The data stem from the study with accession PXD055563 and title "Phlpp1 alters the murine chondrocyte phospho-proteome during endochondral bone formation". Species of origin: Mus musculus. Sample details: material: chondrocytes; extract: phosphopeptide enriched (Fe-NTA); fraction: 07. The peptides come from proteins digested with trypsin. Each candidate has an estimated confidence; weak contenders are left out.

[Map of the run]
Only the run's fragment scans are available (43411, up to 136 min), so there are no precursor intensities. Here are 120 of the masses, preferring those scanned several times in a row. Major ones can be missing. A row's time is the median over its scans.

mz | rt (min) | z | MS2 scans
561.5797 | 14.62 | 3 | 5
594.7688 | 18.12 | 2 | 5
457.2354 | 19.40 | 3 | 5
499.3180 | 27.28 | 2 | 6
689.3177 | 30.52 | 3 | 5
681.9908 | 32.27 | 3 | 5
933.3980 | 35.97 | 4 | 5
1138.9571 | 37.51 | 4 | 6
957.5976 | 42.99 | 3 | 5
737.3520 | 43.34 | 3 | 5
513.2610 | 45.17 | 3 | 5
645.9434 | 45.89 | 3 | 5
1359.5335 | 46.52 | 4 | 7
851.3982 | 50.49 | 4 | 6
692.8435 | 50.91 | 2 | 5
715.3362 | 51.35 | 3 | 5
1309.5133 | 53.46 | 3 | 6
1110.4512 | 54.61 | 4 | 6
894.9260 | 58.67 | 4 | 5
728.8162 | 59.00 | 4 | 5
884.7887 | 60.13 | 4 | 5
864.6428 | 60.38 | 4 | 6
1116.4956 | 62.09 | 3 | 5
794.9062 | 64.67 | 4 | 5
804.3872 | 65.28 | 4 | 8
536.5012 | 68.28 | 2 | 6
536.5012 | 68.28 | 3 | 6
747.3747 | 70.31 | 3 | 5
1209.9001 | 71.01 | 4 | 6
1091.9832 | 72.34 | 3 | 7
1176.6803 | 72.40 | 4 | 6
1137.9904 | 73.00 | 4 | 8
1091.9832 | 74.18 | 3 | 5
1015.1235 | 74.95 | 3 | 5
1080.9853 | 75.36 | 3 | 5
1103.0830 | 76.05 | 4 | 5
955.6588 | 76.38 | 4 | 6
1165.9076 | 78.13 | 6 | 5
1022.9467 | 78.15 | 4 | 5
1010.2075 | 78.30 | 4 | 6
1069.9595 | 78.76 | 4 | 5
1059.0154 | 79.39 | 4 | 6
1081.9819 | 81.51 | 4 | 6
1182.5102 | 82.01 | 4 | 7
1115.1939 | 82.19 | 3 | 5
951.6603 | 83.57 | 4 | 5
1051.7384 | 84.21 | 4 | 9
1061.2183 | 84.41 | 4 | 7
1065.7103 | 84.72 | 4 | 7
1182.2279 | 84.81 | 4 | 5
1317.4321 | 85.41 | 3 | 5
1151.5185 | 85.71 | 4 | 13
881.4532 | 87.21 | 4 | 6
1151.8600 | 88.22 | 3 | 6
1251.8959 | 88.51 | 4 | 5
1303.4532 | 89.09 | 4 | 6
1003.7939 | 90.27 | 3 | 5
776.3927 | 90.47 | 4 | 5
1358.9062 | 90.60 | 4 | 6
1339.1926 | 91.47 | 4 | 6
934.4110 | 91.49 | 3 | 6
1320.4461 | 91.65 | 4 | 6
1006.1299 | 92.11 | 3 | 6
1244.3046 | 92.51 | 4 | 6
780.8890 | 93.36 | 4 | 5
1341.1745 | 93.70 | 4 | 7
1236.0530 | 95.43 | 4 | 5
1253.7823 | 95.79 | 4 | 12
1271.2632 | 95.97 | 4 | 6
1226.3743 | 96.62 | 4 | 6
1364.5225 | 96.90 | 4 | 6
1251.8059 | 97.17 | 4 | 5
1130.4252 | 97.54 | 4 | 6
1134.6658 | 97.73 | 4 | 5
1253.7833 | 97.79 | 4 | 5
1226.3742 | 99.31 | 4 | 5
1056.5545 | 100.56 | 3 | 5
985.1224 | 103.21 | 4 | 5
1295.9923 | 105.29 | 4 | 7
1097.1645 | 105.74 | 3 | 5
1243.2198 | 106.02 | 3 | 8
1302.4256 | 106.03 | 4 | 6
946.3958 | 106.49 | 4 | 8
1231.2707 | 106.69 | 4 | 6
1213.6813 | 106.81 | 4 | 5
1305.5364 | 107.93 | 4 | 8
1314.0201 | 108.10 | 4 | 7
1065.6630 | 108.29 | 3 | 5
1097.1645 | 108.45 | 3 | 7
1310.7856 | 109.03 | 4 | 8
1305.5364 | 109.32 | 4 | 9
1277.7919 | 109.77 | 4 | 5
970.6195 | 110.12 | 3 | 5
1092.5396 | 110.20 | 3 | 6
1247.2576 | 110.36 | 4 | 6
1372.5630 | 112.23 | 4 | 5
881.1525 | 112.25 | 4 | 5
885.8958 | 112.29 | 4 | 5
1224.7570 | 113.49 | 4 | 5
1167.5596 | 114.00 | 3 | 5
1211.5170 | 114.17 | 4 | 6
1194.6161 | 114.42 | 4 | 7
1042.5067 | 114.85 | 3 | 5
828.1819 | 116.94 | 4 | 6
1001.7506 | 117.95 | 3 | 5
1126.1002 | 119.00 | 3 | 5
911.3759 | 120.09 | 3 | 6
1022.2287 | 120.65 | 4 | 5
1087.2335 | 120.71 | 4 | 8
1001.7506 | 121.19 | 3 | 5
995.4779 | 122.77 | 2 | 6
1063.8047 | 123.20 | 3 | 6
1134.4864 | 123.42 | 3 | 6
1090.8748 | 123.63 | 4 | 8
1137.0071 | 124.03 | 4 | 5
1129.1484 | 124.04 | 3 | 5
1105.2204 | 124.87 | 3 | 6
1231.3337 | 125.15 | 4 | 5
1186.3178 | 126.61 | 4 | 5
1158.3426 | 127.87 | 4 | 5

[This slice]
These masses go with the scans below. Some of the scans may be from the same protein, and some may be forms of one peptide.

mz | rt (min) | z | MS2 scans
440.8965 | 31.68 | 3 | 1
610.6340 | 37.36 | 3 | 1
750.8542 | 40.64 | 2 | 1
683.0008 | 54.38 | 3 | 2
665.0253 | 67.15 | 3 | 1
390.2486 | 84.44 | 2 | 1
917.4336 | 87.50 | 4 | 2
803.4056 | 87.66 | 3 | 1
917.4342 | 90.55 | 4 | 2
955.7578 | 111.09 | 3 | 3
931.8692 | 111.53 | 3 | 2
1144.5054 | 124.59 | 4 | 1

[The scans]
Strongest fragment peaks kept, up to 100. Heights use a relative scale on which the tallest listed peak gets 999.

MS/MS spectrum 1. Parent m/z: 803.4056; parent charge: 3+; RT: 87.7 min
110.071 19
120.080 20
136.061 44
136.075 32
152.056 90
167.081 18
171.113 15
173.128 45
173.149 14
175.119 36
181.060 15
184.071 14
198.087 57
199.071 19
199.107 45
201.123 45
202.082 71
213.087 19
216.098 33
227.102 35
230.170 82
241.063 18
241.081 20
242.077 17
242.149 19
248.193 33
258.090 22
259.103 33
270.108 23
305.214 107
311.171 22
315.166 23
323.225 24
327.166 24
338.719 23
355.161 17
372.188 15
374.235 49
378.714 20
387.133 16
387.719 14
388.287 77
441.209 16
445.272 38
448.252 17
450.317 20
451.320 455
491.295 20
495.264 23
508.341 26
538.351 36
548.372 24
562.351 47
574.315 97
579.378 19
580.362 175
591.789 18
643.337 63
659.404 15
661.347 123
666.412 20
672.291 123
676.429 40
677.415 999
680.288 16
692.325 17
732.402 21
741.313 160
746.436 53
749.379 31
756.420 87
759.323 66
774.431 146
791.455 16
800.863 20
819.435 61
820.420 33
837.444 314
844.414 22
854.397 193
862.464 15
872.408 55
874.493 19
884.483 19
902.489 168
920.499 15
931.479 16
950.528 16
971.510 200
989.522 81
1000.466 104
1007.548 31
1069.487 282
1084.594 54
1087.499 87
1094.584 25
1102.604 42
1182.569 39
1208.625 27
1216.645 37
Likeliest peptide: [TMTpro]-S[Phospho]AESLQSLNSGLC[Carbamidomethyl]PEK[TMTpro], confident, 99%
Peak identities: internal GL at 171.11, internal SL-CO at 173.13, internal NS-H2O at 184.07, internal QS-H2O at 198.09, internal PE-CO at 199.11, internal SL at 201.12, internal NS at 202.08, internal QS at 216.10, internal PE at 227.10, internal LQ at 242.15, internal C[Carbamidomethyl]P at 258.09, internal NSG at 259.10, cleaved tag at 305.21, internal SLN at 315.17, internal LNSG at 372.19, internal C[Carbamidomethyl]PE at 387.13, b2-H3PO4 at 445.27, y1 at 451.32, y2-H2O at 562.35, b3-H3PO4 at 574.32, y2 at 580.36, y3-H2O at 659.40, b3 at 672.29, y3 at 677.42, b4-H2O at 741.31, b4 at 759.32, b5-H3PO4 at 774.43, y4-H2O at 819.44, y4-NH3 at 820.42, y4 at 837.44, a5 at 844.41, b5-H2O at 854.40, b5 at 872.41, b6-H3PO4 at 902.49, y5 at 950.53, b7-H3PO4 at 989.52, b6 at 1000.47, y6 at 1007.55, b7-H2O at 1069.49, b7 at 1087.50, y7 at 1094.58, b8-H3PO4 at 1102.60, b8-H2O at 1182.57, y8 at 1208.63, b9-H3PO4 at 1216.65

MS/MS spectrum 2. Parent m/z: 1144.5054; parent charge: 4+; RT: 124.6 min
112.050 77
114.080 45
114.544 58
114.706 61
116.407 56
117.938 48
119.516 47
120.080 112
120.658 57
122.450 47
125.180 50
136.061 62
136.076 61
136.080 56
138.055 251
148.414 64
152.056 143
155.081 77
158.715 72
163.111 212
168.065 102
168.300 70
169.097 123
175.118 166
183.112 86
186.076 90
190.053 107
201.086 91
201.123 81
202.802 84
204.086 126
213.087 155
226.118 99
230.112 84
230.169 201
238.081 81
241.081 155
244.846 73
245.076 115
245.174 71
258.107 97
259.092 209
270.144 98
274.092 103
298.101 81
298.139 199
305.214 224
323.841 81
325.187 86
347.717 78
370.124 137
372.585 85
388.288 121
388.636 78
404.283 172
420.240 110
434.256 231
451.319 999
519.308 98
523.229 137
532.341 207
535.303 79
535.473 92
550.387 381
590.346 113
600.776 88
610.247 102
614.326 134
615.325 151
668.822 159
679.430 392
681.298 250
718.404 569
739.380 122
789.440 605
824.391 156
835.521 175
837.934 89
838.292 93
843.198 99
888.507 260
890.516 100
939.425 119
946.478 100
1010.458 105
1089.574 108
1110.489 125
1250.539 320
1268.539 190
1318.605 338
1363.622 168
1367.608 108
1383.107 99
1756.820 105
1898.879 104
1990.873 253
Likeliest peptide: [TMTpro]-ETSSDN[Deamidated]GNAS[Phospho]LPDAENTPAEFSSLTLSSVEESLEGTSC[Carbamidomethyl]TR, probable, 85%
Peak identities: imm F at 120.08, y1 at 175.12, cleaved tag at 305.21, b1 at 434.26, y4 at 523.23, b2 at 535.30, y6 at 681.30, b5 at 824.39, b6 at 939.43, y9 at 1010.46, b8 at 1110.49, b10-H3PO4 at 1250.54, y11 at 1268.54, b11-H3PO4 at 1363.62, y12 at 1367.61, b17-H3PO4 at 1990.87

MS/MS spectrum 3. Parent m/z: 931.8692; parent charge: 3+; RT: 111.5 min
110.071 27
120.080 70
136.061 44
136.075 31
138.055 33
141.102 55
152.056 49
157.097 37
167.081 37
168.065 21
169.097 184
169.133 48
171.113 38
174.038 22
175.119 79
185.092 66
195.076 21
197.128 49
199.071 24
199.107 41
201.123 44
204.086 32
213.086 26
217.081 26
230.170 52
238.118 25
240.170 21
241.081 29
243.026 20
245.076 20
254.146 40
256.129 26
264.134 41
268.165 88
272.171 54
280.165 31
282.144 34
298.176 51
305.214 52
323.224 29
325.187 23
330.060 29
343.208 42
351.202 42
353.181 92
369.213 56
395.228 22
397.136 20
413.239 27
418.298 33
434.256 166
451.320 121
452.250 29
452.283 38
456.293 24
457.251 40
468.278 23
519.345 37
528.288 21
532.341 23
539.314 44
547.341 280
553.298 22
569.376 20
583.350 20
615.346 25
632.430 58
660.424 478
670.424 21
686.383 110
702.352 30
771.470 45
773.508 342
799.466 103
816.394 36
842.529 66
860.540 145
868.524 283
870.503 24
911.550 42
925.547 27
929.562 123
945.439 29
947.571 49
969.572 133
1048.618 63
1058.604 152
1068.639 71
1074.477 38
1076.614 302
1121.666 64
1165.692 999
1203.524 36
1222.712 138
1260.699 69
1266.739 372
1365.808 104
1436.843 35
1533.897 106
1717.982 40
Likeliest peptide: [TMTpro]-ELILSSEPSPAVTPVTPTTLIAPR, confident, 99%
Peak identities: internal PA-CO at 141.10, internal PS-CO at 157.10, internal PS-H2O at 167.08, internal PA at 169.10, internal PV-CO at 169.13, internal AV at 171.11, y1 at 175.12, internal PS at 185.09, internal PV at 197.13, internal SE-H2O at 199.07, internal TP at 199.11, internal LS at 201.12, internal SE at 217.08, internal SPA-H2O at 238.12, internal SPA at 256.13, internal PSP-H2O at 264.13, internal PAV at 268.17, y2 at 272.17, internal VTP-H2O at 280.17, internal PSP at 282.14, internal VTP at 298.18, cleaved tag at 305.21, y3 at 343.21, internal PSPA at 353.18, internal PAVT at 369.21, internal PVTP at 395.23, internal PTTL at 413.24, b1 at 434.26, internal PSPAV at 452.25, y4 at 456.29, a2 at 519.35, b2 at 547.34, internal PSPAVT at 553.30, y5 at 569.38, y11^2+ at 583.35, a3 at 632.43, b3 at 660.42, y6 at 670.42, y7 at 771.47, b4 at 773.51, b5-H2O at 842.53, b5 at 860.54, y8 at 868.52, b6-H2O at 929.56, b6 at 947.57, y9 at 969.57, a7 at 1048.62, b7-H2O at 1058.60, y10 at 1068.64, b7 at 1076.61, y11 at 1165.69, b9 at 1260.70, y12 at 1266.74, y13 at 1365.81, y14 at 1436.84, y15 at 1533.90, y17 at 1717.98

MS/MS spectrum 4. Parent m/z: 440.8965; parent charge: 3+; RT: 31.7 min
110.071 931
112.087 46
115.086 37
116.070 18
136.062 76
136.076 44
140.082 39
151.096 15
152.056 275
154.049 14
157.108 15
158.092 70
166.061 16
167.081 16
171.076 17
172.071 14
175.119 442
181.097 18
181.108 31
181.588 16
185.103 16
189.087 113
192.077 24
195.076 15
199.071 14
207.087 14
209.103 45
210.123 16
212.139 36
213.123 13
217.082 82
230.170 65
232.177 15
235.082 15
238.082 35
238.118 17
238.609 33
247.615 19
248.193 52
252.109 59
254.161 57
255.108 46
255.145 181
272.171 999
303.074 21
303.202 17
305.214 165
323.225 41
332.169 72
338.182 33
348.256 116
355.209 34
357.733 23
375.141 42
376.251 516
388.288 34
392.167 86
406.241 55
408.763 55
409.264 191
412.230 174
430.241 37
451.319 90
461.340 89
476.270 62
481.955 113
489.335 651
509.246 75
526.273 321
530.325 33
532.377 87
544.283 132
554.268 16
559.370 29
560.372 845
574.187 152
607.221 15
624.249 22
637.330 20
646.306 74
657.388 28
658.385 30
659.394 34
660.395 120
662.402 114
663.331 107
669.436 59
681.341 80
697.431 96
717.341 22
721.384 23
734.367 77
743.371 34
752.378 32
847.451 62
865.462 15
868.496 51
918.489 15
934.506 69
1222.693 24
Likeliest peptide: [TMTpro]-ALAHNGT[Phospho]PR, confident, 99%
Peak identities: imm H at 110.07, imm R-NH3 at 112.09, y1-H2O at 157.11, y1-NH3 at 158.09, internal NG at 172.07, y1 at 175.12, internal AH-CO at 181.11, internal AH at 209.10, internal HN at 252.11, y2-H2O at 254.16, y2-NH3 at 255.15, y2 at 272.17, cleaved tag at 305.21, y6-H3PO4^2+ at 332.17, a1 at 348.26, y3-H3PO4 at 355.21, b1 at 376.25, b5^2+ at 406.24, y4-H3PO4 at 412.23, a2 at 461.34, b7-H3PO4^2+ at 476.27, b2 at 489.34, y5-H3PO4 at 526.27, a3 at 532.38, b3 at 560.37, y5-NH3 at 607.22, y5 at 624.25, y6-H3PO4 at 663.33, a4 at 669.44, b4 at 697.43, y7-H3PO4 at 734.37, y8-H3PO4 at 847.45, b6 at 868.50

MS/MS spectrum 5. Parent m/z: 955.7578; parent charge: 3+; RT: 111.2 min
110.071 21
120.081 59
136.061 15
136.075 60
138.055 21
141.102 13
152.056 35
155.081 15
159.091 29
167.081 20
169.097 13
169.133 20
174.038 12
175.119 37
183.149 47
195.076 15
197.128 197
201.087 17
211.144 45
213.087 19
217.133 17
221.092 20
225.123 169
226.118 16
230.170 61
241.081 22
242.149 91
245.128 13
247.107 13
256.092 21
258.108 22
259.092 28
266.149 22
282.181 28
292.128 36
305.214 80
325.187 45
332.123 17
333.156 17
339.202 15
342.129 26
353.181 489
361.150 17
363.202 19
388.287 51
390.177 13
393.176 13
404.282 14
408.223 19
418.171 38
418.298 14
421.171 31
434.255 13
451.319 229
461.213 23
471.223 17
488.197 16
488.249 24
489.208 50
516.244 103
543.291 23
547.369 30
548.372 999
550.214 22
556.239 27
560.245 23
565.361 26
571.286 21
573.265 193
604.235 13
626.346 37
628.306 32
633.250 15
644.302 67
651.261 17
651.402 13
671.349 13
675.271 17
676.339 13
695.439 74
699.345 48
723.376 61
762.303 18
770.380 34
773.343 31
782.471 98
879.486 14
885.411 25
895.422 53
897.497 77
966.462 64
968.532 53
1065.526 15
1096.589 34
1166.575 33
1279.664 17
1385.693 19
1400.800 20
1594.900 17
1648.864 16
Likeliest peptide: [Acetyl]-S[Phospho]LQYGAEET[Phospho]PLAGSYGAADSFPK[TMTpro], possible, 50%; alternatively [Acetyl]-S[Phospho]LQYGAEETPLAGS[Phospho]YGAADSFPK[TMTpro], possible, 45%
Peak identities (top candidate): imm F at 120.08, imm Y at 136.08, internal PL-CO at 183.15, internal AE at 201.09, internal PL at 211.14, internal FP-CO at 217.13, internal YG at 221.09, b2-H3PO4 at 225.12, internal EE-H2O at 241.08, internal LQ at 242.15, internal FP at 245.13, internal GAE at 258.11, internal EE at 259.09, internal PLA at 282.18, internal QY at 292.13, cleaved tag at 305.21, internal PLAG at 339.20, b3-H3PO4 at 353.18, internal YGAE at 421.17, y1 at 451.32, b4-H3PO4 at 516.24, y2 at 548.37, b5-H3PO4 at 573.27, b6-H3PO4 at 644.30, y3 at 695.44, b7-H3PO4 at 773.34, y4 at 782.47, y5-H2O at 879.49, y5 at 897.50, y6 at 968.53, y8 at 1096.59, y11-H2O at 1385.69

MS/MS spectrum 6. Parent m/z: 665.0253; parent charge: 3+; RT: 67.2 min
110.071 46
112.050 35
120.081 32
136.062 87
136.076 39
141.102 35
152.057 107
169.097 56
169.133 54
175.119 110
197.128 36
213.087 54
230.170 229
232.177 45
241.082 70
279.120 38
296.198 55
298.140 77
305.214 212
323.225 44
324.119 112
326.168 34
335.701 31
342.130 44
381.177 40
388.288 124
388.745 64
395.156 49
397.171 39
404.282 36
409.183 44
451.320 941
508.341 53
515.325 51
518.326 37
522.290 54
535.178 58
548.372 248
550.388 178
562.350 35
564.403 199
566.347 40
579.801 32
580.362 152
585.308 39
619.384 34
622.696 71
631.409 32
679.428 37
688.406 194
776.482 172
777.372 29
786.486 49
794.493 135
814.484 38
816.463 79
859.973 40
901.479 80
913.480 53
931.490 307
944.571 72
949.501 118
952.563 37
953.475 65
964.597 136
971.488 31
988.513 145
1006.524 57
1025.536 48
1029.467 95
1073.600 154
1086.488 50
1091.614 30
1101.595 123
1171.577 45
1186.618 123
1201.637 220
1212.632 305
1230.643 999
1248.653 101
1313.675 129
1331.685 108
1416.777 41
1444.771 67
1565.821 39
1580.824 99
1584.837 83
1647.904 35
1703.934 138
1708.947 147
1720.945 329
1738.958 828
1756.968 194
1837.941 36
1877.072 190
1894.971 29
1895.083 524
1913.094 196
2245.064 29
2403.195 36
Likeliest peptide: [TMTpro]-RASS[Phospho]QDGLETLK[TMTpro], confident, 98%
Peak identities: cleaved tag at 305.21, y4-H2O^2+ at 388.75, y1 at 451.32, b2-NH3 at 515.33, y2 at 564.40, b3 at 619.38, b4-H3PO4 at 688.41, y4-H2O at 776.48, y4 at 794.49, b5-H3PO4 at 816.46, b6-H3PO4 at 931.49, y6 at 964.60, b7-H3PO4 at 988.51, b6 at 1029.47, b7 at 1086.49, b8-H3PO4 at 1101.60, b9-H3PO4 at 1230.64, b10-H3PO4 at 1331.69, b11-H3PO4 at 1444.77

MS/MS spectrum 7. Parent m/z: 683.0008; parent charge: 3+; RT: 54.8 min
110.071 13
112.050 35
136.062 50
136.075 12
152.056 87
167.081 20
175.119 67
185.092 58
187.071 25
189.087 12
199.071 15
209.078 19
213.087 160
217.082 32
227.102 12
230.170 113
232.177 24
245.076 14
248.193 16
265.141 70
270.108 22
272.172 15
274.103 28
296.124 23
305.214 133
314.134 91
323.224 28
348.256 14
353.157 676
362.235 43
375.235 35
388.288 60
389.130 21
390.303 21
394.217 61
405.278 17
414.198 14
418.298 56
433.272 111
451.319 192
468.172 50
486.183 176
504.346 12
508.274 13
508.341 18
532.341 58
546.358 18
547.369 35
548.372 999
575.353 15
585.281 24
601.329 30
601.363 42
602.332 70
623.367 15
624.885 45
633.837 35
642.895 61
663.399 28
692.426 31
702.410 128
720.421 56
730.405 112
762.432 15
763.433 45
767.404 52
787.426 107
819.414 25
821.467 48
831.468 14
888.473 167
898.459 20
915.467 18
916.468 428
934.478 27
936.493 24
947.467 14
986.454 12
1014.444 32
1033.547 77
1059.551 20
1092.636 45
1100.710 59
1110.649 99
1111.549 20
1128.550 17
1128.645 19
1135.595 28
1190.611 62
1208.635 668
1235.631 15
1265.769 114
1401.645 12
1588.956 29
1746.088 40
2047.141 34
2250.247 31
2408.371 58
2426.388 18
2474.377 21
Likeliest peptide: [TMTpro]-GAVS[Phospho]EGEPDTGDPK[TMTpro], confident, 99%
Peak identities: internal GDP at 270.11, internal DTG at 274.10, internal PDT-H2O at 296.12, cleaved tag at 305.21, internal PDT at 314.13, b1 at 362.24, internal DTGD at 389.13, a2 at 405.28, b2 at 433.27, y1 at 451.32, internal PDTGD at 486.18, a3 at 504.35, y7-H2O^2+ at 508.27, b3 at 532.34, y2 at 548.37, b4-H3PO4 at 601.36, y3 at 663.40, y4-H2O at 702.41, y4 at 720.42, b5-H3PO4 at 730.41, b6-H3PO4 at 787.43, y5 at 821.47, b7-H3PO4 at 916.47, y6 at 936.49, a7 at 986.45, b7 at 1014.44, y7 at 1033.55, b9-H3PO4 at 1128.55, b12-H3PO4 at 1401.65

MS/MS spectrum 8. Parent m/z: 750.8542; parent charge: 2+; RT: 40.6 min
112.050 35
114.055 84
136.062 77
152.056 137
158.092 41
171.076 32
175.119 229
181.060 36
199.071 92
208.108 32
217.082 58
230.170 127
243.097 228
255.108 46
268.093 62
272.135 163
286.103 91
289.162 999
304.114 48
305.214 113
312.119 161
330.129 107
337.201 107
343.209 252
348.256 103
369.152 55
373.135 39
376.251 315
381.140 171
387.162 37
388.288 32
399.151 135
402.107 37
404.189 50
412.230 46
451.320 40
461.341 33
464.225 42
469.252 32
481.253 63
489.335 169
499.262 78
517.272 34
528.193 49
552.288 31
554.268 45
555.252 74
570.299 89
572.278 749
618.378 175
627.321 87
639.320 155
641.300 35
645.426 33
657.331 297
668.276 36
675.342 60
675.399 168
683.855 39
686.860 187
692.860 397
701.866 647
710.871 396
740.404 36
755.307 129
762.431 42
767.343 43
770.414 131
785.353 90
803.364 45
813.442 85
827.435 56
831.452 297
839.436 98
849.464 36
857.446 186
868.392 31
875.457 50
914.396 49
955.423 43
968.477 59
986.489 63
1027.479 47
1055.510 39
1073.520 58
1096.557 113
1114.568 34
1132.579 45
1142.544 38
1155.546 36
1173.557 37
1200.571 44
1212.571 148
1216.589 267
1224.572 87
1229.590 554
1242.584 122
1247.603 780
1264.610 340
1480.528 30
Likeliest peptide: [TMTpro]-AIEGSS[Phospho]PADNR, confident, 99%
Peak identities: y1-NH3 at 158.09, y1 at 175.12, y2-NH3 at 272.14, y2 at 289.16, cleaved tag at 305.21, a1 at 348.26, b1 at 376.25, y3-NH3 at 387.16, y3 at 404.19, a2 at 461.34, b2 at 489.34, y5-H2O at 554.27, y5-NH3 at 555.25, y5 at 572.28, b3 at 618.38, y6-H3PO4 at 641.30, b4 at 675.40, precursor-H3PO4^2+ at 701.87, b5 at 762.43, y8-H3PO4 at 785.35, b6-H3PO4 at 831.45, y9-H3PO4 at 914.40, y10-H3PO4 at 1027.48, b9-H3PO4 at 1114.57

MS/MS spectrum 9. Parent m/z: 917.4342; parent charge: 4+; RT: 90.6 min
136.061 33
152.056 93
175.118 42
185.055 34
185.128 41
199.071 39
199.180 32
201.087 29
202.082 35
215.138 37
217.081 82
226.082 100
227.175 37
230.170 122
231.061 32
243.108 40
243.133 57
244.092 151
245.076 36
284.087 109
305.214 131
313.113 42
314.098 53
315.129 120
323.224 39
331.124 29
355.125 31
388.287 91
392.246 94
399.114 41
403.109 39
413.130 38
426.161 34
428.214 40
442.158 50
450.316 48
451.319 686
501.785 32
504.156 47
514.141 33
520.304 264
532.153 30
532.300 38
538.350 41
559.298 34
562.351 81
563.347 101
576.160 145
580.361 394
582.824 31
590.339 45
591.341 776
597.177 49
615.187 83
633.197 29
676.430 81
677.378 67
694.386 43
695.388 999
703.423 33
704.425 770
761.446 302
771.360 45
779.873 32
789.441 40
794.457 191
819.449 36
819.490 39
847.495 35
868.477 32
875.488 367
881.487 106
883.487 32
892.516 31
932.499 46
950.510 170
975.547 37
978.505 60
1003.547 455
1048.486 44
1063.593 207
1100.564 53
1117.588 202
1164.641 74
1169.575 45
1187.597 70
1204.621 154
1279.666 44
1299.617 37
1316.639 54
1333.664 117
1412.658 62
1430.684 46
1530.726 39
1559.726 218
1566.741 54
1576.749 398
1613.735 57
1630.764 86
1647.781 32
Likeliest peptide: [TMTpro]-SQALGNQNSENEALLEGDDDTLS[Phospho]SVDEK[TMTpro], confident, 98%
Peak identities: internal AL at 185.13, internal SE-H2O at 199.07, internal LL-CO at 199.18, internal EA at 201.09, internal NS at 202.08, internal TL at 215.14, internal SE at 217.08, internal EN-H2O at 226.08, internal LL at 227.18, internal DD at 231.06, internal NQ at 243.11, internal LE at 243.13, internal EN at 244.09, internal DE at 245.08, cleaved tag at 305.21, internal NSE-H2O at 313.11, internal NEA at 315.13, internal NSE at 331.12, b1 at 392.25, internal GDDD at 403.11, internal NEAL at 428.21, y1 at 451.32, b2 at 520.30, y7-H3PO4^2+ at 532.30, y2-H2O at 562.35, a3 at 563.35, y2 at 580.36, y8-H3PO4^2+ at 582.82, b3 at 591.34, a4 at 676.43, y3-H2O at 677.38, y3 at 695.39, b4 at 704.43, b5 at 761.45, y4 at 794.46, a6 at 847.50, b6 at 875.49, y5 at 881.49, y6-H3PO4 at 950.51, a7 at 975.55, b7 at 1003.55, y6 at 1048.49, y7-H3PO4 at 1063.59, b8-NH3 at 1100.56, b8 at 1117.59, y8-H3PO4 at 1164.64, b9-NH3 at 1187.60, b9 at 1204.62, y9-H3PO4 at 1279.67, b10-NH3 at 1316.64, b10 at 1333.66, b11-NH3 at 1430.68, b12-NH3 at 1559.73, y12-H3PO4 at 1566.74, b12 at 1576.75, b13-NH3 at 1630.76, b13 at 1647.78

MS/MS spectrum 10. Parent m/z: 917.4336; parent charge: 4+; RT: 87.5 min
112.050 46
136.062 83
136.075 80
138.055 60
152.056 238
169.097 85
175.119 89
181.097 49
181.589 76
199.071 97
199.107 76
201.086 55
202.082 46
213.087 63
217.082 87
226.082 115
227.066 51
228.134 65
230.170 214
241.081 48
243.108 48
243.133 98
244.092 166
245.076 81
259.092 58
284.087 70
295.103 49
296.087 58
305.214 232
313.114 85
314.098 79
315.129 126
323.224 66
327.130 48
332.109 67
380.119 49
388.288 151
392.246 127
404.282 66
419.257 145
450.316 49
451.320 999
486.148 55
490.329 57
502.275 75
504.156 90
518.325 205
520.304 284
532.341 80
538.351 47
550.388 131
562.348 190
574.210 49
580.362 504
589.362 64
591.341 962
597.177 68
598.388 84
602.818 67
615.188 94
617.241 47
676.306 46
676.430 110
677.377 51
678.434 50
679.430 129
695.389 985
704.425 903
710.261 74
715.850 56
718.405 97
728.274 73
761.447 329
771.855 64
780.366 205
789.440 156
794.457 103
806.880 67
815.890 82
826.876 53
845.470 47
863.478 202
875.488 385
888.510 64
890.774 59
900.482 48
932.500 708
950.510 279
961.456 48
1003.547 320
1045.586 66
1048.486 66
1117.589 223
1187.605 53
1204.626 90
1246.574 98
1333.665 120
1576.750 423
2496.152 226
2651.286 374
Same precursor as scan 9, but 3 min earlier. A modification may sit on another residue here, which would move the fragments between the two sites. The peaks in common include that scan's b9, b10, b12, y1, y2, y3, y4 and y6.
Likeliest peptide: [TMTpro]-SQALGNQNSENEALLEGDDDTLSS[Phospho]VDEK[TMTpro], confident, 98%
Peak identities: internal SE-H2O at 199.07, internal EA at 201.09, internal NS at 202.08, internal SE at 217.08, internal EN-H2O at 226.08, internal DE-H2O at 227.07, internal NQ at 243.11, internal LE at 243.13, internal EN at 244.09, internal DE at 245.08, cleaved tag at 305.21, internal DDT-H2O at 314.10, internal NEA at 315.13, internal DDT at 332.11, b1 at 392.25, y1 at 451.32, b2 at 520.30, y2-H2O at 562.35, y2 at 580.36, b3 at 591.34, a4 at 676.43, y3-H2O at 677.38, y3 at 695.39, b4 at 704.43, b5 at 761.45, y4 at 794.46, y5-H3PO4 at 863.48, b6 at 875.49, y6-H3PO4 at 950.51, y5 at 961.46, b7 at 1003.55, y6 at 1048.49, b8 at 1117.59, b9-NH3 at 1187.61, b9 at 1204.63, b10 at 1333.67, b12 at 1576.75

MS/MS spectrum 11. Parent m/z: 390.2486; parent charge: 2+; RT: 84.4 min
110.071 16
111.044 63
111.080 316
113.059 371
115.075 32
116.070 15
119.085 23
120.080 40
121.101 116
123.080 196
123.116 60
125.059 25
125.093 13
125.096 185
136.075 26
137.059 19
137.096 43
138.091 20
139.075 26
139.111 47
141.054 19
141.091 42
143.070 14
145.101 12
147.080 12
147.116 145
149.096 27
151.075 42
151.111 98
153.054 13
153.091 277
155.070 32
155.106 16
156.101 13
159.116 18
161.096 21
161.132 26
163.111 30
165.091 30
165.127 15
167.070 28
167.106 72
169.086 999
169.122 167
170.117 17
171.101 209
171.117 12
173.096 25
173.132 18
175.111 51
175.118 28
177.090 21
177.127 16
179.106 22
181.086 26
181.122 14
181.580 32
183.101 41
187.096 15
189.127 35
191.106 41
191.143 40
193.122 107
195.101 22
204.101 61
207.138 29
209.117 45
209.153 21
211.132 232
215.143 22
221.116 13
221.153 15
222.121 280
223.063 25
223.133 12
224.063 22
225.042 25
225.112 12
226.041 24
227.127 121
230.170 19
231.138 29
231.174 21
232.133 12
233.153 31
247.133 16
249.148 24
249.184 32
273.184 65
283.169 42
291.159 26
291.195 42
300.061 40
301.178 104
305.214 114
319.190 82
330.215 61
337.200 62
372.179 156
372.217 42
Likeliest peptide: no reliable match

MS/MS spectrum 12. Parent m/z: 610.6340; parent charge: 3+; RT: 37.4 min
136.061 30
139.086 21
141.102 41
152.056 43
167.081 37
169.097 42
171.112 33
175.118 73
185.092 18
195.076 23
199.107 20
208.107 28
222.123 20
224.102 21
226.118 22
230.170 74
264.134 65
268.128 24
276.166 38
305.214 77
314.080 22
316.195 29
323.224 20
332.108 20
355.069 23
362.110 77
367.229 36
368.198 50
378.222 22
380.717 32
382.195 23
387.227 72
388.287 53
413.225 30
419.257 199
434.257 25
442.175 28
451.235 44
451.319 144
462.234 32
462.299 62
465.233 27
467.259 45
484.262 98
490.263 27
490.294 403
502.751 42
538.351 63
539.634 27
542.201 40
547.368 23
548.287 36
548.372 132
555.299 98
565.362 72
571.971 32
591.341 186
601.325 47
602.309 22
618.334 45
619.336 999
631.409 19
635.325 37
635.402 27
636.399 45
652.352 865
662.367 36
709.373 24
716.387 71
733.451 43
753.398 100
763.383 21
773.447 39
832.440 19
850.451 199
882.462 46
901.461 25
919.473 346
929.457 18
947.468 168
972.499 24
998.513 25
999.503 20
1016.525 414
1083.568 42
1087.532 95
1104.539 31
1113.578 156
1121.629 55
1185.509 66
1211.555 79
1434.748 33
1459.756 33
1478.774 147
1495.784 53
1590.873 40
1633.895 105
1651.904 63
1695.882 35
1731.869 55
Likeliest peptide: [TMTpro]-NAEPPS[Phospho]PTPAAHTR, confident, 99%
Peak identities: internal PA-CO at 141.10, internal PA at 169.10, internal PT-CO at 171.11, y1 at 175.12, internal PT at 199.11, y2 at 276.17, cleaved tag at 305.21, internal PPS[Phospho] at 362.11, y7-H2O^2+ at 368.20, y3 at 413.23, b1 at 419.26, a2 at 462.30, y4 at 484.26, b2 at 490.29, y5 at 555.30, a3 at 591.34, b3-H2O at 601.33, b3-NH3 at 602.31, b3 at 619.34, y6-NH3 at 635.33, y6 at 652.35, b4 at 716.39, y7 at 753.40, y8-H2O at 832.44, y8 at 850.45, b6-H3PO4 at 882.46, y9-H3PO4 at 919.47, y10-H3PO4 at 1016.53, y11-H3PO4 at 1113.58, y11 at 1211.56

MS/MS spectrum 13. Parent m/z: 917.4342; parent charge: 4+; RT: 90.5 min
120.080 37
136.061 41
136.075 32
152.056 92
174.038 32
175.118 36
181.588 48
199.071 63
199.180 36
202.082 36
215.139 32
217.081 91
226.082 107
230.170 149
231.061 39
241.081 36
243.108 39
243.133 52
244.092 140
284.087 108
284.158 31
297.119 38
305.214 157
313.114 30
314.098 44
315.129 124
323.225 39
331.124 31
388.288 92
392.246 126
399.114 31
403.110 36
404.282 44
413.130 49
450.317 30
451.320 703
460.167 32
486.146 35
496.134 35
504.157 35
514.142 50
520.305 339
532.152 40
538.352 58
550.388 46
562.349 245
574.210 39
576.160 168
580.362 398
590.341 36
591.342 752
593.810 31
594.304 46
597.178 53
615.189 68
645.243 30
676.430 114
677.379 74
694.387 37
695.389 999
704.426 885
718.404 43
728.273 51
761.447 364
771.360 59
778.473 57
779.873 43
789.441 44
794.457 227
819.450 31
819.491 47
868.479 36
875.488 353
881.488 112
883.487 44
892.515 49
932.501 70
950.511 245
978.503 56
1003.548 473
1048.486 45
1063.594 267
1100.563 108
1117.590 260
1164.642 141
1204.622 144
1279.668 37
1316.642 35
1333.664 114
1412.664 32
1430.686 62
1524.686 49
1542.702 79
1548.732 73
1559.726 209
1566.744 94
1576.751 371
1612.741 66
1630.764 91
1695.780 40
Same precursor as scan 9 and at about the same time. Shared peaks include scan 9's b10, b12, y1, y2, y3, y4, y5 and y6.
Likeliest peptide: [TMTpro]-SQALGNQNSENEALLEGDDDTLS[Phospho]SVDEK[TMTpro], confident, 98%
Peak identities: internal SE-H2O at 199.07, internal NS at 202.08, internal TL at 215.14, internal SE at 217.08, internal EN-H2O at 226.08, internal DD at 231.06, internal NQ at 243.11, internal LE at 243.13, internal EN at 244.09, internal NEA-H2O at 297.12, cleaved tag at 305.21, internal NSE-H2O at 313.11, internal NEA at 315.13, internal NSE at 331.12, b1 at 392.25, internal GDDD at 403.11, y1 at 451.32, internal SENE at 460.17, b2 at 520.31, y2-H2O at 562.35, y2 at 580.36, b3 at 591.34, a4 at 676.43, y3-H2O at 677.38, y3 at 695.39, b4 at 704.43, b5 at 761.45, y4 at 794.46, b6 at 875.49, y5 at 881.49, y6-H3PO4 at 950.51, b7 at 1003.55, y6 at 1048.49, y7-H3PO4 at 1063.59, b8-NH3 at 1100.56, b8 at 1117.59, y8-H3PO4 at 1164.64, b9 at 1204.62, y9-H3PO4 at 1279.67, b10-NH3 at 1316.64, b10 at 1333.66, b11-NH3 at 1430.69, b12-NH3 at 1559.73, y12-H3PO4 at 1566.74, b12 at 1576.75, b13-NH3 at 1630.76, y13-H3PO4 at 1695.78

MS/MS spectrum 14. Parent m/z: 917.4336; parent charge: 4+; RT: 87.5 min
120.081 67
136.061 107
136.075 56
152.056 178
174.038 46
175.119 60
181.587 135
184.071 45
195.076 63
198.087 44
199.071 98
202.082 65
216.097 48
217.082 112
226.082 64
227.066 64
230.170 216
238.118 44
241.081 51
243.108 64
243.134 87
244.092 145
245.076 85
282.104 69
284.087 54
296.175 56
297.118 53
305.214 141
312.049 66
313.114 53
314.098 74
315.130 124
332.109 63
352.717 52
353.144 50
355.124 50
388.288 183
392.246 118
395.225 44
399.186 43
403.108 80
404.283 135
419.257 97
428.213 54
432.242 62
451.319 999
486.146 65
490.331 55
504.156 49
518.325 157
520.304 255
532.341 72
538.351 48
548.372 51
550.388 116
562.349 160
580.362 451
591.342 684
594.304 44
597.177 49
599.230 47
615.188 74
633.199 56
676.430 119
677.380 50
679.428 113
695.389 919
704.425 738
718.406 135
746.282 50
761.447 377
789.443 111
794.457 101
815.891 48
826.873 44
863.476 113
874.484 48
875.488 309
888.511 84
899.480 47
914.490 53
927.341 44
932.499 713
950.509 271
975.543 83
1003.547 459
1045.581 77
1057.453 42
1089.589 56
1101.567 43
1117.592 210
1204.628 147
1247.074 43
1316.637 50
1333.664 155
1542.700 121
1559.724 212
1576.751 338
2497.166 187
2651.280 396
Same precursor as scan 10 and at about the same time. Recurring here: scan 10's b8, b9, b10, b12, y1, y2, y3 and y4.
Likeliest peptide: [TMTpro]-SQALGNQNSENEALLEGDDDTLSS[Phospho]VDEK[TMTpro], probable, 95%
Peak identities: internal NS-H2O at 184.07, internal SE-H2O at 199.07, internal NS at 202.08, internal EN-CO at 216.10, internal SE at 217.08, internal EN-H2O at 226.08, internal DE-H2O at 227.07, internal NQ at 243.11, internal LE at 243.13, internal EN at 244.09, internal DE at 245.08, internal NEA-H2O at 297.12, cleaved tag at 305.21, internal DDT-H2O at 314.10, internal NEA at 315.13, internal DDT at 332.11, b1 at 392.25, internal GDDD at 403.11, internal NEAL at 428.21, y5-H3PO4^2+ at 432.24, y1 at 451.32, b2 at 520.30, y2-H2O at 562.35, y2 at 580.36, b3 at 591.34, a4 at 676.43, y3-H2O at 677.38, y3 at 695.39, b4 at 704.43, b5 at 761.45, y4 at 794.46, y5-H3PO4 at 863.48, b6 at 875.49, y6-H3PO4 at 950.51, b7 at 1003.55, a8 at 1089.59, b8 at 1117.59, b9 at 1204.63, b10-NH3 at 1316.64, b10 at 1333.66, b12-NH3 at 1559.72, b12 at 1576.75

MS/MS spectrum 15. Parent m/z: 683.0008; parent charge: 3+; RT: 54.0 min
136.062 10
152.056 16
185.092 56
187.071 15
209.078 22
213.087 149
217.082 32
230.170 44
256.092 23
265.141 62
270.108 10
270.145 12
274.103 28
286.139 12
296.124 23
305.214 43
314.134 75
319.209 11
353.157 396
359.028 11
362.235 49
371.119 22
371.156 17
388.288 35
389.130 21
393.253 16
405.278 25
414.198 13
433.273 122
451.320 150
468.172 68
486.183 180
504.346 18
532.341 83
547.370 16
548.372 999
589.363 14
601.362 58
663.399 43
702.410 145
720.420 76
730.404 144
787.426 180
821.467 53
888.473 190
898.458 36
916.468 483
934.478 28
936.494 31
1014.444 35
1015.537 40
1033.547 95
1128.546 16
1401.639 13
Same precursor as scan 7. Recurring here: scan 7's b7, y1, y2, y3, y4, y5, y6 and y7.
Likeliest peptide: [TMTpro]-GAVS[Phospho]EGEPDTGDPK[TMTpro], confident, 99%
Peak identities: internal PD-CO at 185.09, internal EG at 187.07, internal PD at 213.09, internal DT at 217.08, internal DTG-H2O at 256.09, internal GDP at 270.11, internal DTG at 274.10, internal PDT-H2O at 296.12, cleaved tag at 305.21, internal PDT at 314.13, b1 at 362.24, internal PDTG at 371.16, internal DTGD at 389.13, a2 at 405.28, b2 at 433.27, y1 at 451.32, internal PDTGD at 486.18, a3 at 504.35, b3 at 532.34, y2 at 548.37, b4-H3PO4 at 601.36, y3 at 663.40, y4-H2O at 702.41, y4 at 720.42, b5-H3PO4 at 730.40, b6-H3PO4 at 787.43, y5 at 821.47, b7-H3PO4 at 916.47, y6 at 936.49, b7 at 1014.44, y7-H2O at 1015.54, y7 at 1033.55, b9-H3PO4 at 1128.55, b12-H3PO4 at 1401.64

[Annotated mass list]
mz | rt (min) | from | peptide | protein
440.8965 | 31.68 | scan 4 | [TMTpro]-ALAHNGT[Phospho]PR | Rragc
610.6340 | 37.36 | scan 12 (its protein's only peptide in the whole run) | [TMTpro]-NAEPPS[Phospho]PTPAAHTR | Adcy6 (rests on one peptide)
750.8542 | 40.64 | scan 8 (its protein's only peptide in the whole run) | [TMTpro]-AIEGSS[Phospho]PADNR | Mtmr6 (rests on one peptide)
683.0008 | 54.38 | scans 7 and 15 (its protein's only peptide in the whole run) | [TMTpro]-GAVS[Phospho]EGEPDTGDPK[TMTpro] | Rcor2 (rests on one peptide)
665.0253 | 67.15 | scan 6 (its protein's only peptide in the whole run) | [TMTpro]-RASS[Phospho]QDGLETLK[TMTpro] | Mdm1 (rests on one peptide)
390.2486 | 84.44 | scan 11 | unassigned | -
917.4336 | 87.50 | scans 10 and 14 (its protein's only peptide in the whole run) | [TMTpro]-SQALGNQNSENEALLEGDDDTLSS[Phospho]VDEK[TMTpro] | Lrba (rests on one peptide)
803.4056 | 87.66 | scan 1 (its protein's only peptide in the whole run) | [TMTpro]-S[Phospho]AESLQSLNSGLC[Carbamidomethyl]PEK[TMTpro] | Prickle1 (rests on one peptide)
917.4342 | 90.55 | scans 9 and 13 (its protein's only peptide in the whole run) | [TMTpro]-SQALGNQNSENEALLEGDDDTLS[Phospho]SVDEK[TMTpro] | Lrba (rests on one peptide)
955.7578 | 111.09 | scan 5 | [Acetyl]-S[Phospho]LQYGAEET[Phospho]PLAGSYGAADSFPK[TMTpro] (site uncertain) | Rragc
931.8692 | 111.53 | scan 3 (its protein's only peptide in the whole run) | [TMTpro]-ELILSSEPSPAVTPVTPTTLIAPR | Snx2 (rests on one peptide)
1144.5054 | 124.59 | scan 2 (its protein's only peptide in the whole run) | [TMTpro]-ETSSDN[Deamidated]GNAS[Phospho]LPDAENTPAEFSSLTLSSVEESLEGTSC[Carbamidomethyl]TR | Lrba (rests on one peptide)

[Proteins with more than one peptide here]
- Scans 2, 9, 10, 13 and 14: 2 peptides of Lipopolysaccharide-responsive and beige-like anchor protein (Lrba, Q9ESE1). These scans cover residues 1565-1604 and 2035-2062 of its 2856 residues.
- Scans 4 and 5: 2 peptides of Ras-related GTP-binding protein C (Rragc, Q99K70). These scans cover residues 2-24 and 387-395 of its 398 residues.